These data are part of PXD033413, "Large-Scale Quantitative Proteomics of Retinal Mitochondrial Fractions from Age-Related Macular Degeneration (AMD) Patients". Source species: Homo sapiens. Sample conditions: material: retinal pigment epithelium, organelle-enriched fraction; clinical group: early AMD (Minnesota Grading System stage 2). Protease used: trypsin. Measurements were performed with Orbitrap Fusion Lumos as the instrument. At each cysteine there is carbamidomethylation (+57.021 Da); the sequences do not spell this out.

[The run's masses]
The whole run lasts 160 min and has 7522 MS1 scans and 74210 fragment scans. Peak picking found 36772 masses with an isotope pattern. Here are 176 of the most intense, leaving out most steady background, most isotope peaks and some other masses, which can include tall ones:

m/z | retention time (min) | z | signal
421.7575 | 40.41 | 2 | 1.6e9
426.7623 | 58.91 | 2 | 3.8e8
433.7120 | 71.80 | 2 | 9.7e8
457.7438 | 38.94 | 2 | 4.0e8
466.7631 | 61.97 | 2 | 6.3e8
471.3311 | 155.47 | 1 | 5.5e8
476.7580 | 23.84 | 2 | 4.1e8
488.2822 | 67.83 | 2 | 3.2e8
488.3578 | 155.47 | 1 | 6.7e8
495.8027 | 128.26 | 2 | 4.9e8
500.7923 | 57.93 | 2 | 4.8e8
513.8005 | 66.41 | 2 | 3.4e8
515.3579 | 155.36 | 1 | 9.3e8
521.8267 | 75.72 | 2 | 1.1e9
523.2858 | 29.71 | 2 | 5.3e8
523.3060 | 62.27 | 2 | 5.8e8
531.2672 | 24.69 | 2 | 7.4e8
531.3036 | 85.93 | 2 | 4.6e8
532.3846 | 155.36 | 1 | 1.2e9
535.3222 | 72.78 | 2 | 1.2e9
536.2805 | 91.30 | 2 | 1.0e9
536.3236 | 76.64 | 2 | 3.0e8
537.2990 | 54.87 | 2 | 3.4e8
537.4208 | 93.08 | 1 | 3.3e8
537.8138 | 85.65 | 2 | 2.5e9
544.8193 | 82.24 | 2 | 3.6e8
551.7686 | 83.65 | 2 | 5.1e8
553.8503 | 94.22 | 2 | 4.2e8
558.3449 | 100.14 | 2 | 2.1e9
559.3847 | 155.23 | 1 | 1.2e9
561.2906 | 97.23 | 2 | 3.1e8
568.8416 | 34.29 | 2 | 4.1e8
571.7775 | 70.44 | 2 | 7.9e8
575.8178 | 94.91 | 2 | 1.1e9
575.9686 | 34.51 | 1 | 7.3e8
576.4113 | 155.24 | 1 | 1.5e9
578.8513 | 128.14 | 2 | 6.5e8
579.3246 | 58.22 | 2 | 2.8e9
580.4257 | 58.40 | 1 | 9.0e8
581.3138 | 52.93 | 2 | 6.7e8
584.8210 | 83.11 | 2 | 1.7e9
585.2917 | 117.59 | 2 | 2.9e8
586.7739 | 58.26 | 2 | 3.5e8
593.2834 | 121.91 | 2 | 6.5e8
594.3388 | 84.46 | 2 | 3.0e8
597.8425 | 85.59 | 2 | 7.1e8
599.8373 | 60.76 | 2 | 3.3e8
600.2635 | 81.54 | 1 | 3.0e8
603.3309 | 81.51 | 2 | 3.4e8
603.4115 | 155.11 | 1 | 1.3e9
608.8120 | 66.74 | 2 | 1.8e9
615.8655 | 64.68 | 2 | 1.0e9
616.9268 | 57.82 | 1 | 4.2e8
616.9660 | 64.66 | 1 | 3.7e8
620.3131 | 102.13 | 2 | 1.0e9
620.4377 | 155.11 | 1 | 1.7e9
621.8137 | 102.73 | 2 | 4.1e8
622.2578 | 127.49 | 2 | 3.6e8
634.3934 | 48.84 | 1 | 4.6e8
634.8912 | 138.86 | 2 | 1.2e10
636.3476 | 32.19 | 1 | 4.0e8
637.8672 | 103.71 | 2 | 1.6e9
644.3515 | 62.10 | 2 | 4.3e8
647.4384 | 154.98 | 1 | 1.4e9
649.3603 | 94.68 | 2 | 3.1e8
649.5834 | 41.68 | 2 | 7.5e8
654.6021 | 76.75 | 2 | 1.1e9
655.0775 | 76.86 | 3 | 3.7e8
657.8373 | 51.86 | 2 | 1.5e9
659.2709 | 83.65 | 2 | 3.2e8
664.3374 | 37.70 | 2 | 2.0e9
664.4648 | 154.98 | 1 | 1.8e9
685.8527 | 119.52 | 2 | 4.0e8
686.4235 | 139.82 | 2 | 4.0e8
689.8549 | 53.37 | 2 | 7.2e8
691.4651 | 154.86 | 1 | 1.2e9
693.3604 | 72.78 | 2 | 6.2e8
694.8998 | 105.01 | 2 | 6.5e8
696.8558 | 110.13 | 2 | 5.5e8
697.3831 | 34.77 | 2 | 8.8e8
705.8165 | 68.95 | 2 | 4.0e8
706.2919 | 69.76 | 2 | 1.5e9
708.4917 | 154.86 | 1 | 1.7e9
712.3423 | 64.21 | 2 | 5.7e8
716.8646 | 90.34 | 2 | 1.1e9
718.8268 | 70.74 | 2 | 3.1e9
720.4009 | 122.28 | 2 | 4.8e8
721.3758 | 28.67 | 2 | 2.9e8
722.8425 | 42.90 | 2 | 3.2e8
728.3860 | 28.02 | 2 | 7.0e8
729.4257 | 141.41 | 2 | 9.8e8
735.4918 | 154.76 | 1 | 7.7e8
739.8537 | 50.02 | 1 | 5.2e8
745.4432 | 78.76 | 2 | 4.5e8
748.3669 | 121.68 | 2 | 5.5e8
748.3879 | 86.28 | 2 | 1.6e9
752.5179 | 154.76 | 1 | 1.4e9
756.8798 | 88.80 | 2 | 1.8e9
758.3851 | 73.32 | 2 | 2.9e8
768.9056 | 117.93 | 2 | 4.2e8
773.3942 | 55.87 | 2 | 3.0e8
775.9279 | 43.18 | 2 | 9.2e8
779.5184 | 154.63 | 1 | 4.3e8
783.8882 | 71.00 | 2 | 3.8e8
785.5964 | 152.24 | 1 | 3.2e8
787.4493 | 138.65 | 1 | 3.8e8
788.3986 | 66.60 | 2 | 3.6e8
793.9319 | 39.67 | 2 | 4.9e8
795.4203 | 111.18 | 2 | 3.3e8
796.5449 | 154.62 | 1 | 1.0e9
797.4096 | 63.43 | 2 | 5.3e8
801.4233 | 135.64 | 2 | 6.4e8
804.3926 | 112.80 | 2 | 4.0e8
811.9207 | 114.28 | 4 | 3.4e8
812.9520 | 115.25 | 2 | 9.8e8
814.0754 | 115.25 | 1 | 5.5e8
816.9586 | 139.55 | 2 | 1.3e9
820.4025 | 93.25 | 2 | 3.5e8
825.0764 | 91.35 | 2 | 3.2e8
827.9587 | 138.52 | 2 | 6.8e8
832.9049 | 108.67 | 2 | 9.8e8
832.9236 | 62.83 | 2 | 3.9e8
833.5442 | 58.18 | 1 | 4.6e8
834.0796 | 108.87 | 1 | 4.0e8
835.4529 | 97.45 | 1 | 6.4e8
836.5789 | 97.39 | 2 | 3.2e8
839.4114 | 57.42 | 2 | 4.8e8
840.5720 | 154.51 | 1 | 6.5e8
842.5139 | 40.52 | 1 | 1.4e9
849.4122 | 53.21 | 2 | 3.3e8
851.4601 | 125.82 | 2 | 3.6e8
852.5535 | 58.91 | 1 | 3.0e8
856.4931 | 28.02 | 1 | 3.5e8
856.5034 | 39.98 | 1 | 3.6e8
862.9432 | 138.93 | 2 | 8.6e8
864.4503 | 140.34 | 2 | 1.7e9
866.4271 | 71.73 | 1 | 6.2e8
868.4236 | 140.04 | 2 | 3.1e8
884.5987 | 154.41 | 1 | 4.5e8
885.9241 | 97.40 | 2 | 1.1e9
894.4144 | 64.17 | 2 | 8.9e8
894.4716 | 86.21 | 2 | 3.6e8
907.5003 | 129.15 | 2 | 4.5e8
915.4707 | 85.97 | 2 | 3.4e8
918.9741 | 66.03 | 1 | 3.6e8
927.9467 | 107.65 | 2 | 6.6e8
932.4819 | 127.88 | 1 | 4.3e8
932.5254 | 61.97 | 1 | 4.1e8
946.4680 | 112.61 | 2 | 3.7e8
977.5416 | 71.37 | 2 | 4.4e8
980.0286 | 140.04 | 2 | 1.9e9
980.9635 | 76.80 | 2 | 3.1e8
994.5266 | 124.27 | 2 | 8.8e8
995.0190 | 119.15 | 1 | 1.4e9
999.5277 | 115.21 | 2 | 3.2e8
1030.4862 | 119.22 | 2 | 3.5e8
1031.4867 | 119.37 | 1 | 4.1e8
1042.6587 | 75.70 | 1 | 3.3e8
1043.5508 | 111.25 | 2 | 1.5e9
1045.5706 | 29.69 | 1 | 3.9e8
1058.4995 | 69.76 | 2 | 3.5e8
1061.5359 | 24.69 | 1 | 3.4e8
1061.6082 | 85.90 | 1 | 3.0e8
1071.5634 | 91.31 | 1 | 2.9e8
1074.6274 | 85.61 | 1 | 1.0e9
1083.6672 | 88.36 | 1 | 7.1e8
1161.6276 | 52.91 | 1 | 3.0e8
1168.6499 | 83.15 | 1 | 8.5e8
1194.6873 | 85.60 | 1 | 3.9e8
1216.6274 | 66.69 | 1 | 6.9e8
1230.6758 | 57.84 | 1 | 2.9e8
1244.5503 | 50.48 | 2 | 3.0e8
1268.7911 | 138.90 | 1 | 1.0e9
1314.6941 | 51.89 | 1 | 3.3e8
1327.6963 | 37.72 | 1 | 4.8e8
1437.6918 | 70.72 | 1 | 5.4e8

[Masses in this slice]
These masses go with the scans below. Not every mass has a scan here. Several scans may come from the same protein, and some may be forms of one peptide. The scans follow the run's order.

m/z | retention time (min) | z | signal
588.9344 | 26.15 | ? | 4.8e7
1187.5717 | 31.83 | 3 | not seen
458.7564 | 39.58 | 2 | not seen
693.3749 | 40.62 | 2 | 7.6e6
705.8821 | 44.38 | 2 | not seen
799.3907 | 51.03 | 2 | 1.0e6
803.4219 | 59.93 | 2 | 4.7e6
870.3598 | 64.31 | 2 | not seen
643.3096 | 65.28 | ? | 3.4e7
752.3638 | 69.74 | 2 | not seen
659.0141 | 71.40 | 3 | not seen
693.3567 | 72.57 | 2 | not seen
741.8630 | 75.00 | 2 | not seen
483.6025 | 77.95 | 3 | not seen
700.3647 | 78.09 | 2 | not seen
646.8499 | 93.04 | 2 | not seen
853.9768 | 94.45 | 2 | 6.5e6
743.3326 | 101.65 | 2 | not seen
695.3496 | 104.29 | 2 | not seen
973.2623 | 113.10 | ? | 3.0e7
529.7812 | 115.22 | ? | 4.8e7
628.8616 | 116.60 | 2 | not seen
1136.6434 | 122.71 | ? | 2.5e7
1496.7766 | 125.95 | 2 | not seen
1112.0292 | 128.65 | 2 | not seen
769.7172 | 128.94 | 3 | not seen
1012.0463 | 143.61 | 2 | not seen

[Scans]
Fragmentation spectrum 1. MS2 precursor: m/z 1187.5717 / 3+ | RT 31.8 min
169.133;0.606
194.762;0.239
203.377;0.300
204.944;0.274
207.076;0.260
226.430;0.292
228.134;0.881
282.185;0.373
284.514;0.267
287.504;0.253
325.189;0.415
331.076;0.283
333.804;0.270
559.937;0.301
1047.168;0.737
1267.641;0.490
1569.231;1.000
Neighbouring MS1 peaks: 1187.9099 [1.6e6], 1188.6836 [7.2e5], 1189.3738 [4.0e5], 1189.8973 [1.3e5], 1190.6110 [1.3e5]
Ions assigned:
228.134	b2
325.189	b3
1267.641	y12
1569.231	y29^2
Rank 1: LNPVPGSYPTQSCHPHLSPSHPVSQTQHASGQK [60%]

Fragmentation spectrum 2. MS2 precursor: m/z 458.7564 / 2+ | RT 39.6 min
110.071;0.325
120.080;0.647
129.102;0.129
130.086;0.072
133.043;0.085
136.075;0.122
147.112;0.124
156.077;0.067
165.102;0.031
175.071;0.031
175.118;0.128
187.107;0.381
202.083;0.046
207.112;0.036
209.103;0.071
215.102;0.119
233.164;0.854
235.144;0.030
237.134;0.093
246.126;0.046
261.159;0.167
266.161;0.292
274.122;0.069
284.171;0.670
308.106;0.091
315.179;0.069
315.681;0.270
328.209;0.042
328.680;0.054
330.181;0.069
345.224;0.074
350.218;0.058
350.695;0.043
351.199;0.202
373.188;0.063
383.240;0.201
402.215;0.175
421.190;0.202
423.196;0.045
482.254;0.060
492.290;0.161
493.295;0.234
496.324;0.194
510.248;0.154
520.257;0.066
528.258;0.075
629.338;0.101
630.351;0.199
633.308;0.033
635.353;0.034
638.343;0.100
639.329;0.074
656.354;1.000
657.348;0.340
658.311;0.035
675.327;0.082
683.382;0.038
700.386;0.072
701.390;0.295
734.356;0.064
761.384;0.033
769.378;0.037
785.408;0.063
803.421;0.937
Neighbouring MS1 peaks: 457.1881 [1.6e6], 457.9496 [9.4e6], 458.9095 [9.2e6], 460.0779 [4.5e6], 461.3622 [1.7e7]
Ions assigned:
110.071	immonium H
120.080	immonium F
129.102	y1-H2O
130.086	y1-NH3
133.043	immonium C(cam)
147.112	y1
233.164	a2
237.134	internal-VH
246.126	internal-CL-CO
261.159	b2
266.161	y2-H2O
274.122	internal-CL
284.171	y2
308.106	internal-FC
328.680	y5^2
350.218	internal-LVH
373.188	internal-CLV
383.240	y3
402.215	y6^2
421.190	b3
496.324	y4
510.248	internal-CLVH
520.257	internal-FCLV
639.329	y5-NH3
656.354	y5
803.421	y6
Rank 1: IFCLVHK [99%]
Likely co-fragmented peptide: DVAHFGIR (2+), giving y1 175.118, b2 215.102, y3 345.224, b4 423.196, y4 492.290, y6 700.386

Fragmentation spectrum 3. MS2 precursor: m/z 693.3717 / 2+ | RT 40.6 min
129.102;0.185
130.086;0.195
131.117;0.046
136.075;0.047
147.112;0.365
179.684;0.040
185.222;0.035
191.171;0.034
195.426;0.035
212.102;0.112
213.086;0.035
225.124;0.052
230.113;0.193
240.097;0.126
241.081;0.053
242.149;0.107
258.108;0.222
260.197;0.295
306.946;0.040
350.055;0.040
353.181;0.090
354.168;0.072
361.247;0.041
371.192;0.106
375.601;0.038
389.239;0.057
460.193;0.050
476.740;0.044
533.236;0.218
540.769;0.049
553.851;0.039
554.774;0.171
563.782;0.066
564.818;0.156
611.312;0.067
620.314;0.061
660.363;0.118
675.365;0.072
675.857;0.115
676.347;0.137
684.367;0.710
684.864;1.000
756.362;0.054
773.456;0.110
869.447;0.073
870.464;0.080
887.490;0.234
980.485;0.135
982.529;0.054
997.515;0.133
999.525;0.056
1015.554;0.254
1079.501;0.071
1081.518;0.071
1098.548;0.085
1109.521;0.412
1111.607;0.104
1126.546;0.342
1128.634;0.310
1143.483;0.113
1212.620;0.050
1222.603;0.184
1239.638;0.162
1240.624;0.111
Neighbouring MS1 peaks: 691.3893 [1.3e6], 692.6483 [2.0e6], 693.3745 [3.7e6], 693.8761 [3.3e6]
Ions assigned:
129.102	y1-H2O
130.086	y1-NH3
147.112	y1
230.113	a2
240.097	b2-H2O
241.081	b2-NH3
242.149	internal-LQ
258.108	b2
260.197	y2
353.181	b3-H2O
354.168	b3-NH3
371.192	b3
389.239	y3
554.774	b9-H2O^2
563.782	b9^2
564.818	y9^2
611.312	b10-H2O^2
620.314	b10^2
660.363	y5
684.367	parent-H2O^2
684.864	parent-NH3^2
773.456	y6
870.464	y7-NH3
887.490	y7
980.485	b8-NH3
997.515	b8
1015.554	y8
1098.548	a9
1109.521	b9-NH3
1111.607	y9-NH3
1126.546	b9
1128.634	y9
1222.603	b10-NH3
1239.638	b10
Rank 1: QELQNLRDEIK [99%]

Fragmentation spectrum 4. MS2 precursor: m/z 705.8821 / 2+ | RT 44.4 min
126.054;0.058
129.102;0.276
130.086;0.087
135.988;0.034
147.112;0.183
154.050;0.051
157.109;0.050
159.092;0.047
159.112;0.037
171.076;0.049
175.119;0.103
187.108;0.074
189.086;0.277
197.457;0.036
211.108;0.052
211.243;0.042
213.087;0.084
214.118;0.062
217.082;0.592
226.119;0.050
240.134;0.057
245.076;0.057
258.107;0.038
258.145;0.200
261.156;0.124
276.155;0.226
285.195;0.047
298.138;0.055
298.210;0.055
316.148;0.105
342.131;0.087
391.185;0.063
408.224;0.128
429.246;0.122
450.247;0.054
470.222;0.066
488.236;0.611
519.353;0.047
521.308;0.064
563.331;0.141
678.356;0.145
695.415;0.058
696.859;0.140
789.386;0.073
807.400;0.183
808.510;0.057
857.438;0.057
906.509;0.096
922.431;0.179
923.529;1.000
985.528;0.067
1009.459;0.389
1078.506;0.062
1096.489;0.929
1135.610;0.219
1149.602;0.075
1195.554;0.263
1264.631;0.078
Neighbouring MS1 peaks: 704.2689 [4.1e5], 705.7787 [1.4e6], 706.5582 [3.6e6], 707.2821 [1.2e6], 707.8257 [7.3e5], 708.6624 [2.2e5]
Ions assigned:
129.102	y1-H2O
130.086	y1-NH3
147.112	y1
258.145	y2-H2O
276.155	y2
342.131	internal-PN[Deamidated]E
391.185	y3
470.222	y4-H2O
488.236	y4
695.415	b6
808.510	b7
906.509	b8-NH3
923.529	b8
1135.610	b10
1264.631	b11
Rank 1: RPQVTLLDPN[Deamidated]EK [99%]

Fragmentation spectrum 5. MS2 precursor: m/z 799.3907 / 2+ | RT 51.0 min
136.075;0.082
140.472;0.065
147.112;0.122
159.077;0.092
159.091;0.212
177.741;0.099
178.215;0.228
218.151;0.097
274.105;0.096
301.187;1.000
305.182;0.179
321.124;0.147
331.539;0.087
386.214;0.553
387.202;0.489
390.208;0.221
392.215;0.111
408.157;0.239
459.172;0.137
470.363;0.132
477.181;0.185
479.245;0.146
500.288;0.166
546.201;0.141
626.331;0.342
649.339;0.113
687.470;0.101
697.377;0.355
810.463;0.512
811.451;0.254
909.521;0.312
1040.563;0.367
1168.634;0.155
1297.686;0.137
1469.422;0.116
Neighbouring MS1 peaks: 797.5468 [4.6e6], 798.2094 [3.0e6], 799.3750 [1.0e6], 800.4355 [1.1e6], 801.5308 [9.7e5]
Ions assigned:
159.077	a2
390.208	y3
626.331	y5
649.339	y11^2
697.377	y6
810.463	y7
909.521	y8
1040.563	y9
1168.634	y10
1297.686	y11
Rank 1: DANEQMVLAHVTNR [99%]

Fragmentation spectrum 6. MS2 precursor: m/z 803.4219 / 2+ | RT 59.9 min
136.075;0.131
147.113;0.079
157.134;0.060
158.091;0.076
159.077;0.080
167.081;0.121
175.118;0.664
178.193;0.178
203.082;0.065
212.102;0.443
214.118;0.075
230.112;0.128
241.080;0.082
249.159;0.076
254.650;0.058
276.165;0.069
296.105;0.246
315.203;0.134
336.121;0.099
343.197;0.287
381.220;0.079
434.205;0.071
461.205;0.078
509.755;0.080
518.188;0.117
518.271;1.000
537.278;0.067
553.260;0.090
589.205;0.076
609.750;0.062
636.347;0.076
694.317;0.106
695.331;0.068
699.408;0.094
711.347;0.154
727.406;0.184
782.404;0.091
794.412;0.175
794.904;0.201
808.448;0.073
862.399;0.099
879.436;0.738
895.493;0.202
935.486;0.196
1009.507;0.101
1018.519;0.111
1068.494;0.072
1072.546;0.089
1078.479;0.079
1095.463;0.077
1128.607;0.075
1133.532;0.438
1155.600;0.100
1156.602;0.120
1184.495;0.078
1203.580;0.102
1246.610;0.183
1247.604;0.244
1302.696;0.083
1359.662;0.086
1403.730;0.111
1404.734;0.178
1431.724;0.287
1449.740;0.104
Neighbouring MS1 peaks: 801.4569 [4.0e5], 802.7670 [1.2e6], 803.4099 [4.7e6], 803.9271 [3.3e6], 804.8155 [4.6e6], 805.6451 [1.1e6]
Ions assigned:
136.075	immonium Y
158.091	y1-NH3
159.077	b2
175.118	y1
212.102	b3-H2O
230.112	b3
315.203	a4
343.197	b4
434.205	y3-NH3
509.755	y8-NH3^2
518.271	y8^2
694.317	y5-NH3
711.347	y5
727.406	b7
794.412	parent-H2O^2
794.904	parent-NH3^2
862.399	y7-NH3
879.436	y7
895.493	b9
1018.519	y8-NH3
1133.532	y9-NH3
1155.600	b11
1156.602	b11 13C
1246.610	y10-NH3
1247.604	y10-NH3 13C
1302.696	b12
1403.730	a13
1404.734	a13 13C
1431.724	b13
Rank 1: ASALIDRPAPYFER [99%]

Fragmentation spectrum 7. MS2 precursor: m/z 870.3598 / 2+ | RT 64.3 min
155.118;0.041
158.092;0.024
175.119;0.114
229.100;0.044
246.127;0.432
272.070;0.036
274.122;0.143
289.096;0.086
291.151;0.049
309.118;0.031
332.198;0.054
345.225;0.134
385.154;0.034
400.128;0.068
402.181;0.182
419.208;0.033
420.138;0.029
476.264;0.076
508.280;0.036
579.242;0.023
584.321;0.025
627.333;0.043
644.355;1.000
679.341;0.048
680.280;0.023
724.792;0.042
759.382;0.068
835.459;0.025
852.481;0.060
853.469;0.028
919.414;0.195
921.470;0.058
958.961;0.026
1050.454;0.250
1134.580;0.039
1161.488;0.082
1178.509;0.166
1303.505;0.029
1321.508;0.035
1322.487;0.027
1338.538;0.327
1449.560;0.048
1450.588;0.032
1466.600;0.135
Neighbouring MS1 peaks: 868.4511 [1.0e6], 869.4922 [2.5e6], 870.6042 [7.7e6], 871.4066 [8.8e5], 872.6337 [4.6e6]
Ions assigned:
158.092	y1-NH3
175.119	y1
246.127	a2
274.122	b2
289.096	internal-QC
345.225	y3
385.154	b3-NH3
402.181	b3
420.138	internal-CQM
476.264	y4
627.333	y6-NH3
644.355	y6
724.792	y12-H2O^2
759.382	y7
919.414	y8
1050.454	y9
1161.488	y10-NH3
1178.509	y10
1321.508	y11-NH3
1338.538	y11
1466.600	y12
Rank 1: CLQCQMCDPAMGLR [99%]

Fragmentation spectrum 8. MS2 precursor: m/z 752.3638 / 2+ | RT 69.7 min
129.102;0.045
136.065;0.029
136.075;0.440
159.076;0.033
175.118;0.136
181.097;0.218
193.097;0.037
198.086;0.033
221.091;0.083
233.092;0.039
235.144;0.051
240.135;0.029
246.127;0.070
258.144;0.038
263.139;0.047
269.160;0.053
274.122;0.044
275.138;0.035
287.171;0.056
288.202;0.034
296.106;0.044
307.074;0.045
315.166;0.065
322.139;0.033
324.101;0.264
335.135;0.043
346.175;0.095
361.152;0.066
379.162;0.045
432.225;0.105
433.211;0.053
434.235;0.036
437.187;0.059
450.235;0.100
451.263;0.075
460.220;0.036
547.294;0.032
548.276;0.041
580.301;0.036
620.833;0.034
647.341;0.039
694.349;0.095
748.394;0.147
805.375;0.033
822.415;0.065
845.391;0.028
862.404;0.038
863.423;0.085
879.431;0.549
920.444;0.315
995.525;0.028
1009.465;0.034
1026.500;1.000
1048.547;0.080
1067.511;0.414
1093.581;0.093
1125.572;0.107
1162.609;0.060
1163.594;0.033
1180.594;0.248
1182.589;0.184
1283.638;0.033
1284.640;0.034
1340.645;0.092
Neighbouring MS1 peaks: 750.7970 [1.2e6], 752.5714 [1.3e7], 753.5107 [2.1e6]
Ions assigned:
136.075	immonium Y
159.076	internal-GT
175.118	y1
193.097	a2
221.091	b2
240.135	internal-TGV-H2O
258.144	internal-TGV
288.202	y2
315.166	internal-GTGV
322.139	b3
361.152	b4-H2O
379.162	b4
432.225	internal-VFGQ
434.235	y3-NH3
451.263	y3
460.220	b5-H2O
580.301	y4
694.349	y5
805.375	y6-NH3
822.415	y6
862.404	y7-NH3
879.431	y7
1009.465	y8-NH3
1026.500	y8
1125.572	y9
1182.589	y10
1283.638	y11
1284.640	y11 13C
1340.645	y12
Rank 1: YGTGVFGQNEYLR [99%]

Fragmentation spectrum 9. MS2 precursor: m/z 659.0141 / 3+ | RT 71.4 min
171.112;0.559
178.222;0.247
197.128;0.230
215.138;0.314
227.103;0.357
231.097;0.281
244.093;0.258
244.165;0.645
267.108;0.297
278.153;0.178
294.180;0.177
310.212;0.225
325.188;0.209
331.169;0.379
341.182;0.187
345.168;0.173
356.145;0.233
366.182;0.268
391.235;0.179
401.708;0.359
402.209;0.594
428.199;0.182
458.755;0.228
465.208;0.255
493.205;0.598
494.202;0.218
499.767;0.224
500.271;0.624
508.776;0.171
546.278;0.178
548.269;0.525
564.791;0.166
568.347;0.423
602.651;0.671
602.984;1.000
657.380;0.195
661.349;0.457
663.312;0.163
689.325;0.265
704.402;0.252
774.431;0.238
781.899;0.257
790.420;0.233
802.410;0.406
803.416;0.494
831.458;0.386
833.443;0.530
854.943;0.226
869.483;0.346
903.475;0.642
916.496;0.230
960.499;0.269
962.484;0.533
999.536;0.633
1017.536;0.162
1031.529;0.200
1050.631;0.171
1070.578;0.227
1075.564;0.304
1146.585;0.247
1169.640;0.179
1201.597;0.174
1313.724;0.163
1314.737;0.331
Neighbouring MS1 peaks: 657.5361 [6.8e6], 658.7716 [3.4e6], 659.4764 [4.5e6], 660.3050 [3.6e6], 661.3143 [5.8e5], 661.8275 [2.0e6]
Ions assigned:
499.767	b9-NH3^2
548.269	y5
661.349	y6
774.431	y7
831.458	y8
960.499	y9
1031.529	y10
1201.597	b11
Rank 1: KVIHMFSTAEGLLTQGDK [90%]

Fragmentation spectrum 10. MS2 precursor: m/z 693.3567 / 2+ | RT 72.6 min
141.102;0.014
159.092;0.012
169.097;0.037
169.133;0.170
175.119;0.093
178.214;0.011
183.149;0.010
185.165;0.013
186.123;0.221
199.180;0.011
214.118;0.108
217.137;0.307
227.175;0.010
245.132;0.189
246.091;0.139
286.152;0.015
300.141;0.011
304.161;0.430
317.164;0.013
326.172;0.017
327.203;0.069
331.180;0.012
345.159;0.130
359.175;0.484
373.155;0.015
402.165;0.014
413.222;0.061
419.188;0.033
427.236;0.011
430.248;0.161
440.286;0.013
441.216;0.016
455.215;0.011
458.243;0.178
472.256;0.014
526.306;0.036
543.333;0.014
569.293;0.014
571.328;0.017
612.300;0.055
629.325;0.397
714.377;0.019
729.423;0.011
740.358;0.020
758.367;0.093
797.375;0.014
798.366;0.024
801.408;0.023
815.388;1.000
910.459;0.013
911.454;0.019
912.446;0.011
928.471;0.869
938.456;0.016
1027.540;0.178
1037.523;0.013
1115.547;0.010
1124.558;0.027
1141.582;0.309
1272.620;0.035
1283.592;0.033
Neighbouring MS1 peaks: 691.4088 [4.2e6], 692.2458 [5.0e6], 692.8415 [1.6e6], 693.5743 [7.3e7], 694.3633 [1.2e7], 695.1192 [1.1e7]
Ions assigned:
175.119	y1
186.123	internal-NV-CO
214.118	internal-NV
217.137	a2
245.132	b2
246.091	internal-MN
286.152	y2-H2O
304.161	y2
326.172	internal-PID
327.203	internal-NVI
331.180	a3
345.159	internal-MNV
359.175	b3
402.165	y3-NH3
419.188	y3
430.248	a4
441.216	b4-NH3
455.215	internal-EPID
458.243	b4
543.333	a5
571.328	b5
612.300	y5-NH3
629.325	y5
740.358	b7-NH3
758.367	y6
797.375	y7-H2O
798.366	y7-NH3
815.388	y7
910.459	y8-H2O
911.454	y8-NH3
928.471	y8
1027.540	y9
1124.558	y10-NH3
1141.582	y10
1272.620	y11
Rank 1: IMNVIGEPIDER [99%]

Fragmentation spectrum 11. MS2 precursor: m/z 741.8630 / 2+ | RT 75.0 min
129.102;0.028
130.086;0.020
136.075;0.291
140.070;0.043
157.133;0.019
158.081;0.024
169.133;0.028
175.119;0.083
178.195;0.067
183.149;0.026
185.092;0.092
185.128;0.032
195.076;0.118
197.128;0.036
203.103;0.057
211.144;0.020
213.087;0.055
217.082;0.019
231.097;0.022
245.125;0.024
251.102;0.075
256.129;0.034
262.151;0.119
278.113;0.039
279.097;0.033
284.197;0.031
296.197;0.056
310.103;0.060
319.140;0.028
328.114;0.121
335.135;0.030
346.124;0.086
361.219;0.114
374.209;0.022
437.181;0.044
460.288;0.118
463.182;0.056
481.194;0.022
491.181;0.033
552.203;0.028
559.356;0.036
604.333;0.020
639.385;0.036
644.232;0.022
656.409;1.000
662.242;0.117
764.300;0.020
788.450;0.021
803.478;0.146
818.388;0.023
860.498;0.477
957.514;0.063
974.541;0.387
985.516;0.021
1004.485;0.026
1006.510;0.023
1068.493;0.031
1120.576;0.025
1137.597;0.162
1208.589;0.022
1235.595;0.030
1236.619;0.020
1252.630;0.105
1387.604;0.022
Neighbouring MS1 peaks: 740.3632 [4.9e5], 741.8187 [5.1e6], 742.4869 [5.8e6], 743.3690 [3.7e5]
Ions assigned:
136.075	immonium Y
169.133	internal-PV-CO
175.119	y1
197.128	internal-PV
203.103	a2
213.087	b2-H2O
217.082	internal-TD
231.097	b2
245.125	y2-NH3
251.102	internal-DY-CO
262.151	y2
278.113	internal-YN
279.097	internal-DY
296.197	internal-PVV
319.140	internal-NGF
328.114	b3-H2O
335.135	internal-YNG
346.124	b3
361.219	y3
460.288	y4
491.181	b4-H2O
559.356	y5
639.385	y6-NH3
656.409	y6
662.242	b6-H2O
803.478	y7
860.498	y8
957.514	y9-NH3
974.541	y9
1120.576	y10-NH3
1137.597	y10
1235.595	y11-NH3
1252.630	y11
Rank 1: ETDYNGFPVVVSR [99%]

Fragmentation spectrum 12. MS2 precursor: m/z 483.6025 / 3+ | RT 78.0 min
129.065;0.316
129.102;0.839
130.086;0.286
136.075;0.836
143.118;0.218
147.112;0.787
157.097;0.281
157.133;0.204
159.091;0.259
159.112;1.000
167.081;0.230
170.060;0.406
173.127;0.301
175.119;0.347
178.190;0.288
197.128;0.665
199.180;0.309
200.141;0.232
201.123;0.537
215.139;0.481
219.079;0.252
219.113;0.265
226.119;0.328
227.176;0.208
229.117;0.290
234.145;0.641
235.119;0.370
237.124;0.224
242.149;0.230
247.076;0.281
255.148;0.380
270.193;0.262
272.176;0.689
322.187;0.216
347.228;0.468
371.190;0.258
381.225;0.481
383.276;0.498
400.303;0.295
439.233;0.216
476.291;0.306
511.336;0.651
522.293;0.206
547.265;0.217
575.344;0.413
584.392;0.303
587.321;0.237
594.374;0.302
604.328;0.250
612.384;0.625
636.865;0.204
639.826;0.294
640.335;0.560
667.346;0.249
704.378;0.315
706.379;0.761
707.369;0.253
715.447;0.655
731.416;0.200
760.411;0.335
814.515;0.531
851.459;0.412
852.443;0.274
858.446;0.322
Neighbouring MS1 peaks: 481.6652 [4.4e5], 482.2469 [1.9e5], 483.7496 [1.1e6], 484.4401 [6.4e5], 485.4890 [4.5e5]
Ions assigned:
129.102	y1-H2O
130.086	y1-NH3
147.112	y1
234.145	y2
270.193	b2
347.228	y3
383.276	b3
511.336	b4
584.392	a5
594.374	b5-H2O
612.384	b5
706.379	y6
858.446	b7
Rank 1: RLLQTMDMIISK [99%]

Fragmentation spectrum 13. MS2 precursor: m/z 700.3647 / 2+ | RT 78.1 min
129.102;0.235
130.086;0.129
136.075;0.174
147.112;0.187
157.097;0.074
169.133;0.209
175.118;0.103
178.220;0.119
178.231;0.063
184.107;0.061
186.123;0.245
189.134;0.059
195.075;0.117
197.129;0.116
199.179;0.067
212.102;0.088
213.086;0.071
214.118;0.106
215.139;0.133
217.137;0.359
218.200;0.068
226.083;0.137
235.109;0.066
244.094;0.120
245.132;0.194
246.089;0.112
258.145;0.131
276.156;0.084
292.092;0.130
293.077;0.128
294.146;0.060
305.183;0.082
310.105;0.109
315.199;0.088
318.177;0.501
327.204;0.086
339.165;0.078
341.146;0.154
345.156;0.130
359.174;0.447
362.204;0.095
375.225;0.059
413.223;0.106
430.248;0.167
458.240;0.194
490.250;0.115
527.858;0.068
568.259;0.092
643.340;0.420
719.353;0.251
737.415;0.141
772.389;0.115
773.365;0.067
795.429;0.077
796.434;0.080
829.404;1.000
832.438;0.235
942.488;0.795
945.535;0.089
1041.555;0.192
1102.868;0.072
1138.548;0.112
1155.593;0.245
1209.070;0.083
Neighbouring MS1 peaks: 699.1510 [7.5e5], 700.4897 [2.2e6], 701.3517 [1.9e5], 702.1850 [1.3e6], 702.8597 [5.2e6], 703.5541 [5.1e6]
Compared with scan 10, this peptide measures about 14.02 Da heavier. Shared peaks include that scan's b2, b3, b4 and y1. Shifted by that mass: scan 10's y2 to 318.177, y5 to 643.340, y6 to 772.389, y7 to 829.404, y8 to 942.488.
Ions assigned:
175.118	y1
186.123	internal-NV-CO
214.118	internal-NV
217.137	a2
245.132	b2
246.089	internal-MN
318.177	y2
327.204	internal-NVI
345.156	internal-MNV
359.174	b3
430.248	a4
458.240	b4
643.340	y5
772.389	y6
829.404	y7
942.488	y8
1041.555	y9
1155.593	y10
Rank 1: IMNVIGEPIDE[Methyl]R [65%] or IMNVIGEPIDER[Methyl] [25%]
Localization is not certain.

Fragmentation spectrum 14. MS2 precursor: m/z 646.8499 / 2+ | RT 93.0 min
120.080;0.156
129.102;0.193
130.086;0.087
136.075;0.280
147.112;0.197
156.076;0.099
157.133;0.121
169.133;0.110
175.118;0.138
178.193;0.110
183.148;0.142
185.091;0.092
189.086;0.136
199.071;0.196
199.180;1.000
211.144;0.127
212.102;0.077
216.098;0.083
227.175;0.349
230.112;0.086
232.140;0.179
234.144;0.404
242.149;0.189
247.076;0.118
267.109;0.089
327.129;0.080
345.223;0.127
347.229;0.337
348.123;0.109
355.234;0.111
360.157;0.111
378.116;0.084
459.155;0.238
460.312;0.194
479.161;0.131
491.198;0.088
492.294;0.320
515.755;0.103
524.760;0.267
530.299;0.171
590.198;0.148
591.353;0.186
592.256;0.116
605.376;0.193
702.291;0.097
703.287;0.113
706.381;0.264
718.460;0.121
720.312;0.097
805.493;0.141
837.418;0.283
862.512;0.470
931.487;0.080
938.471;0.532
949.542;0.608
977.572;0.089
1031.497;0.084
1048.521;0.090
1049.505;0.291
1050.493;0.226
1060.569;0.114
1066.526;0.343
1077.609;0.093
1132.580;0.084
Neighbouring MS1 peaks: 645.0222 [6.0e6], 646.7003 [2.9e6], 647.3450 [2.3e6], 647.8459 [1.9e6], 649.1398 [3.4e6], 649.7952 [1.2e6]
Relative to scan 12, the neutral mass is about 156.10 Da lighter. Recurring here: that scan's y1, y2, y3 and y6. Moved by the same mass: scan 12's b3 to 227.175 (b2 here), b4 to 355.234 (b3 here).
Ions assigned:
129.102	y1-H2O
130.086	y1-NH3
147.112	y1
199.180	a2
212.102	internal-QT-H2O
227.175	b2
230.112	internal-QT
234.144	y2
242.149	internal-LQ
247.076	internal-MD
347.229	y3
348.123	internal-TMD
355.234	b3
360.157	internal-DMI
378.116	internal-MDM
460.312	y4
479.161	internal-TMDM
491.198	internal-MDMI
524.760	y9-H2O^2
591.353	y5
706.381	y6
837.418	y7
938.471	y8
1048.521	y9-H2O
1049.505	y9-NH3
1066.526	y9
Rank 1: LLQTMDMIISK [99%]

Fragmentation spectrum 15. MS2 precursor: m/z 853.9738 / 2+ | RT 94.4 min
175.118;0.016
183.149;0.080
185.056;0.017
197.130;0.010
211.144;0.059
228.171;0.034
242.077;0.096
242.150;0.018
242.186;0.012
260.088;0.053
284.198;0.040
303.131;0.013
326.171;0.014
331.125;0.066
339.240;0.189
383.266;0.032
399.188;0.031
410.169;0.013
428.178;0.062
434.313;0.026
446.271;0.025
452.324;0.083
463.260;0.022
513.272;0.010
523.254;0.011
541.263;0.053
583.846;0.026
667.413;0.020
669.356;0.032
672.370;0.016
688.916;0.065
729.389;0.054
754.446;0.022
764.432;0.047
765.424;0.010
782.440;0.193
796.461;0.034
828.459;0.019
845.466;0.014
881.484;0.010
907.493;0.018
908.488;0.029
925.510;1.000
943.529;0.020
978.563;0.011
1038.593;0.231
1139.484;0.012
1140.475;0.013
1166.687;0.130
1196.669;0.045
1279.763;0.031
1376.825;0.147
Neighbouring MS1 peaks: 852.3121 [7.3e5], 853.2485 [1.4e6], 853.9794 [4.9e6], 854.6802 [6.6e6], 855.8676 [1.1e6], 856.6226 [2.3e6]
Ions assigned:
175.118	y1
183.149	internal-PI-CO
185.056	b2-H2O
197.130	internal-PV
211.144	internal-PI
242.077	b3-H2O
242.186	internal-IK
260.088	b3
303.131	a4
331.125	b4
339.240	internal-PIK
410.169	b5-H2O
428.178	b5
446.271	y4
452.324	internal-PIKI
463.260	y9^2
523.254	b6-H2O
541.263	b6
583.846	y11^2
669.356	b7
672.370	y6
688.916	y13^2
729.389	y7
754.446	a8
764.432	b8-H2O
782.440	b8
796.461	y16^2
828.459	y8
845.466	parent-NH3^2
907.493	y9-H2O
908.488	y9-NH3
925.510	y9
978.563	b10
1038.593	y10
1166.687	y11
1279.763	y12
1376.825	y13
Rank 1: DSGAPIKIPVGPETLGR [99%]

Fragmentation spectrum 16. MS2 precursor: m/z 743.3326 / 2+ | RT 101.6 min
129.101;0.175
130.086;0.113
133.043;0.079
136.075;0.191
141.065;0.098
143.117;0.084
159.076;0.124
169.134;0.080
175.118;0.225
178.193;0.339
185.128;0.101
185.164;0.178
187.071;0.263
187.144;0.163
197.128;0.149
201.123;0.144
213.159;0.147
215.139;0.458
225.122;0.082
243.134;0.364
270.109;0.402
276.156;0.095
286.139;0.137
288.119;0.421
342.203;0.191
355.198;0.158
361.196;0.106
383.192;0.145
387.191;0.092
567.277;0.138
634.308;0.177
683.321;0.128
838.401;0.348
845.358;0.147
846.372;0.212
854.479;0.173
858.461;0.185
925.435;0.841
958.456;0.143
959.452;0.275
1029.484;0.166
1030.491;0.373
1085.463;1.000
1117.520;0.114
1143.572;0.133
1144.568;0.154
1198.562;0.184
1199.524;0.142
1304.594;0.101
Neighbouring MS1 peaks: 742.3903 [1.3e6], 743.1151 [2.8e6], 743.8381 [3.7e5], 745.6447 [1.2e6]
Ions assigned:
133.043	immonium C(cam)
159.076	a2
175.118	y1
187.071	b2
187.144	internal-TL-CO
197.128	internal-TL-H2O
215.139	internal-TL
270.109	b3-H2O
288.119	b3
361.196	y2
383.192	b4-H2O
634.308	y4
838.401	y6
925.435	y7
1085.463	y8
Rank 1: GETLCSGFCLWR [99%]
Likely co-fragmented peptide: ELVLALYDYQEK (2+), giving b2 243.134, y2 276.156, b3 342.203, y4 567.277, y7 958.456, y8 1029.484

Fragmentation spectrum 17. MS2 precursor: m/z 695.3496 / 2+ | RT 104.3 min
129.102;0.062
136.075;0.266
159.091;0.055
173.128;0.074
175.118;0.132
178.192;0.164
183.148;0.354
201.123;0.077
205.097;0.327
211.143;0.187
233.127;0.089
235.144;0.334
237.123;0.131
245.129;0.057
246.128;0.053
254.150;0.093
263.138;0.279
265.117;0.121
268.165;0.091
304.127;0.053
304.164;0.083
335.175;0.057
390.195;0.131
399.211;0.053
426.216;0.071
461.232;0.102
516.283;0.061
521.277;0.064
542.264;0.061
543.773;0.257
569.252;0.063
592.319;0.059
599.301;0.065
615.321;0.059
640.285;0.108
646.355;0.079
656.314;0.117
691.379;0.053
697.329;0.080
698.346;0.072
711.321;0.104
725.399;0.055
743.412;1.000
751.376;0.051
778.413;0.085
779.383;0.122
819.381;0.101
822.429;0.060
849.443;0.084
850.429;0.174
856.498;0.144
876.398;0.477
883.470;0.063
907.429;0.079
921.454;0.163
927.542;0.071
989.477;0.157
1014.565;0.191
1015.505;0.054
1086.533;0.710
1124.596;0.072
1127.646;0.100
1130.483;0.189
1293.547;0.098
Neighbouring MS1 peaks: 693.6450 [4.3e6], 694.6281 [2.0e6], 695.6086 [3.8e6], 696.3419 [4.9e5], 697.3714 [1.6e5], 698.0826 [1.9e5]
Ions assigned:
136.075	immonium Y
205.097	b2
237.123	y2
254.150	internal-GVP
268.165	internal-PLG
304.164	b3
542.264	y5
543.773	y11^2
599.301	y6
656.314	y7
819.381	y8
876.398	y9
989.477	y10
1086.533	y11
Rank 1: FGVPLGYGGPHAAF [99%]

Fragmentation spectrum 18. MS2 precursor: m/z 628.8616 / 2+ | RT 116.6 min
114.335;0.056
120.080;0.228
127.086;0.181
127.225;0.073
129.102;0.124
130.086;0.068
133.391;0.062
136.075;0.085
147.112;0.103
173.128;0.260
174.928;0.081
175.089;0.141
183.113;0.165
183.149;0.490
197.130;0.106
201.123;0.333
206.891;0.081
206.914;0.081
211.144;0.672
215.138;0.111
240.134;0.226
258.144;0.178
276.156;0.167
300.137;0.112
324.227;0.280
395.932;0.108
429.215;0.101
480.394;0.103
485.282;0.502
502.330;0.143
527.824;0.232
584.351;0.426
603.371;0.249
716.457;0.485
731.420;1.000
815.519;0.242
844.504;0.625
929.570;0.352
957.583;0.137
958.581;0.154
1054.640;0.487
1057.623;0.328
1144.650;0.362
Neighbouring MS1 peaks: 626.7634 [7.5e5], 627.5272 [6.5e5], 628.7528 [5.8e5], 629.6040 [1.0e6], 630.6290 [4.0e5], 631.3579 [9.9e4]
Ions assigned:
120.080	immonium F
175.089	a2
300.137	b3
324.227	internal-PLI
485.282	y5
527.824	y10^2
584.351	y6
731.420	y7
844.504	y8
957.583	y9
958.581	y9 13C
1054.640	y10
Rank 1: AMPLIFVGGVPR [99%]

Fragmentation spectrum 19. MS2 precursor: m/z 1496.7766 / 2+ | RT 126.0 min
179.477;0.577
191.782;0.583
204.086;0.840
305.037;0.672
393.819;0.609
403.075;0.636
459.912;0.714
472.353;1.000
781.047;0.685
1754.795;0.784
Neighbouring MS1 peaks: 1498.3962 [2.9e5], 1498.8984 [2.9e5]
Ions assigned:
472.353	y4
Rank 1: IDGSLVIRPYTPVTSDEDQGYVDLVIK [60%]

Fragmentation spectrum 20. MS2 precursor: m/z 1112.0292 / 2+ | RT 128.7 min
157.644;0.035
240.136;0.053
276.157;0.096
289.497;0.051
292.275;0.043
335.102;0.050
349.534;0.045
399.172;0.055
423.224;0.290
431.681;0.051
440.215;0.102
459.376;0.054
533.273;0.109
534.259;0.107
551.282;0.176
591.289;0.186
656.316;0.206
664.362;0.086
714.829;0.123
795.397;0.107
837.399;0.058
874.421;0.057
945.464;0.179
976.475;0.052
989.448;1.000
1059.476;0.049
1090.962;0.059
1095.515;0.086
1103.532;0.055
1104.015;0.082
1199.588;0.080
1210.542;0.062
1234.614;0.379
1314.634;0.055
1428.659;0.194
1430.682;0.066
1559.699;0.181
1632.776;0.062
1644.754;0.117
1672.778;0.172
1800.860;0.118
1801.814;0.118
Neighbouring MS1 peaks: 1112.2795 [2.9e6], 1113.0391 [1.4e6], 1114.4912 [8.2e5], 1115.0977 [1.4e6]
Ions assigned:
276.157	y2
423.224	y3
440.215	internal-DPLN
533.273	y4-H2O
534.259	y4-NH3
551.282	y4
591.289	b5
664.362	y5
714.829	b12^2
795.397	y6
874.421	b7
945.464	y15^2
989.448	b8
1103.532	parent-NH3^2
1199.588	b10
1234.614	y10
1428.659	b12
1559.699	b13
1632.776	y13
1672.778	b14
1800.860	b15
Rank 1: FADTRPWDPLNDMIQFEK [99%]

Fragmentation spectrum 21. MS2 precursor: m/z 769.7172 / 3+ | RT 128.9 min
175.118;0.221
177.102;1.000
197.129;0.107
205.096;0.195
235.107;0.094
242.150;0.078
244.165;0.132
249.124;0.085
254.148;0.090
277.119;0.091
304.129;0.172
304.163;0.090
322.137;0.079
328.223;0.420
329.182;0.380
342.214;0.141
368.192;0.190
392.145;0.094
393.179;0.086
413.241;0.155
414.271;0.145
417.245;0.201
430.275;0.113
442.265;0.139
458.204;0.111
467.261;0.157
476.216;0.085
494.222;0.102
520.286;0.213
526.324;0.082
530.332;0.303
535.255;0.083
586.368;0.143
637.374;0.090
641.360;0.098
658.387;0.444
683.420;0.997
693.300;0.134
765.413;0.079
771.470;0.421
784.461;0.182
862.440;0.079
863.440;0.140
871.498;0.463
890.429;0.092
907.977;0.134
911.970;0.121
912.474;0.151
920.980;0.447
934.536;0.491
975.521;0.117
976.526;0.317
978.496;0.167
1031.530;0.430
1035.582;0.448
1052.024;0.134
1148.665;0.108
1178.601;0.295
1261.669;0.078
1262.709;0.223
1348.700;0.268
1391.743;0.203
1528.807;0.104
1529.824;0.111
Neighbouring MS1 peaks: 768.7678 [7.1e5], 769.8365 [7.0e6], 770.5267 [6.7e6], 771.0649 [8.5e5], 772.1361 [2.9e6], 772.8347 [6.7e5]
Ions assigned:
175.118	y1
177.102	a2
205.096	b2
242.150	internal-LQ
304.163	y2
329.182	internal-NLT
417.245	y3
530.332	y4
641.360	y5-NH3
658.387	y5
771.470	y6
863.440	y14-H2O^2
911.970	y15-H2O^2
912.474	y15-NH3^2
920.980	y15^2
934.536	y7
978.496	y16^2
1035.582	y8
1052.024	y17^2
1148.665	y9
1262.709	y10
1391.743	y11
1528.807	y12
Rank 1: GFFDPNTHENLTYLQLLER [99%]
Likely co-fragmented peptide: FEDAVINLDPFTR (2+), giving b2 277.119, b3 392.145, y4 520.286, y7 862.440, y8 975.521

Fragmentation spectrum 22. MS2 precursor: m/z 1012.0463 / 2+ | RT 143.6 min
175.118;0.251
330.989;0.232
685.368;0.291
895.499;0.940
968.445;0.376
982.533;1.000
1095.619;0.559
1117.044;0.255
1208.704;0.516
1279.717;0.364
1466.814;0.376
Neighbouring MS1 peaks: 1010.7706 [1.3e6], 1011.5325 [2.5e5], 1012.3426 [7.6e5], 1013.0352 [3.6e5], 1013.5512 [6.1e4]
Ions assigned:
175.118	y1
685.368	y7
895.499	y9
982.533	y10
1095.619	y11
1208.704	y12
Rank 1: SVEELWALLSPLPGGALDR [90%]

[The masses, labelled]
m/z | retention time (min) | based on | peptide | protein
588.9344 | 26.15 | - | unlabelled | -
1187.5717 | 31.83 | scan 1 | LNPVPGSYPTQSCHPHLSPSHPVSQTQHASGQK (uncertain) | RHBDD2, if the peptide is right
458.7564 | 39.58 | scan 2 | IFCLVHK | RRAGA (or a close relative)
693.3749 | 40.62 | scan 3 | QELQNLRDEIK | STX4
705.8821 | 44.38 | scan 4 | RPQVTLLDPN[Deamidated]EK | CYB5R1
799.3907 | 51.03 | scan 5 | DANEQMVLAHVTNR | SLC30A6
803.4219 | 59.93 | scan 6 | ASALIDRPAPYFER | EPB41L3
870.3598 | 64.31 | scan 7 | CLQCQMCDPAMGLR | TNFRSF14
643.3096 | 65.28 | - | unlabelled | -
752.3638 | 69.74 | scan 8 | YGTGVFGQNEYLR | C1orf43
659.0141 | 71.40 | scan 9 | KVIHMFSTAEGLLTQGDK | HSD17B7
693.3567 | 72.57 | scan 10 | IMNVIGEPIDER | ATP5F1B
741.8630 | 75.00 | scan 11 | ETDYNGFPVVVSR | CLCN4
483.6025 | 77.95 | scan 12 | RLLQTMDMIISK | GPR89A
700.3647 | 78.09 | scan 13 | IMNVIGEPIDE[Methyl]R (site uncertain) | ATP5F1B
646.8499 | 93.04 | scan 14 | LLQTMDMIISK | GPR89A
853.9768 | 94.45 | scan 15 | DSGAPIKIPVGPETLGR | ATP5F1B
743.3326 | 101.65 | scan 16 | GETLCSGFCLWR | ACOT11
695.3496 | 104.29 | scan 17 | FGVPLGYGGPHAAF | GLDC
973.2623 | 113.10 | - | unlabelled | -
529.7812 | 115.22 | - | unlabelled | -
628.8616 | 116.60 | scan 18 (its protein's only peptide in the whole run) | AMPLIFVGGVPR | TPST2 (rests on one peptide)
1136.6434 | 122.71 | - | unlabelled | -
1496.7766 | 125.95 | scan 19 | IDGSLVIRPYTPVTSDEDQGYVDLVIK (uncertain) | CYB5R1, if the peptide is right
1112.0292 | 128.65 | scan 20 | FADTRPWDPLNDMIQFEK | OSBPL8
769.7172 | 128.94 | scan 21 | GFFDPNTHENLTYLQLLER | PLEC (or a close relative)
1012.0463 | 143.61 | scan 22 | SVEELWALLSPLPGGALDR | ABCA7

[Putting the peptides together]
- Scans 10, 13 and 15: 2 peptides of ATP synthase F(1) complex subunit beta, mitochondrial (ATP5F1B, P06576). These scans cover residues 127-155 of its 529 residues.
- Scans 12 and 14: 2 peptides of Golgi pH regulator A (GPR89A, B7ZAQ6). These scans cover residues 192-203 of its 455 residues.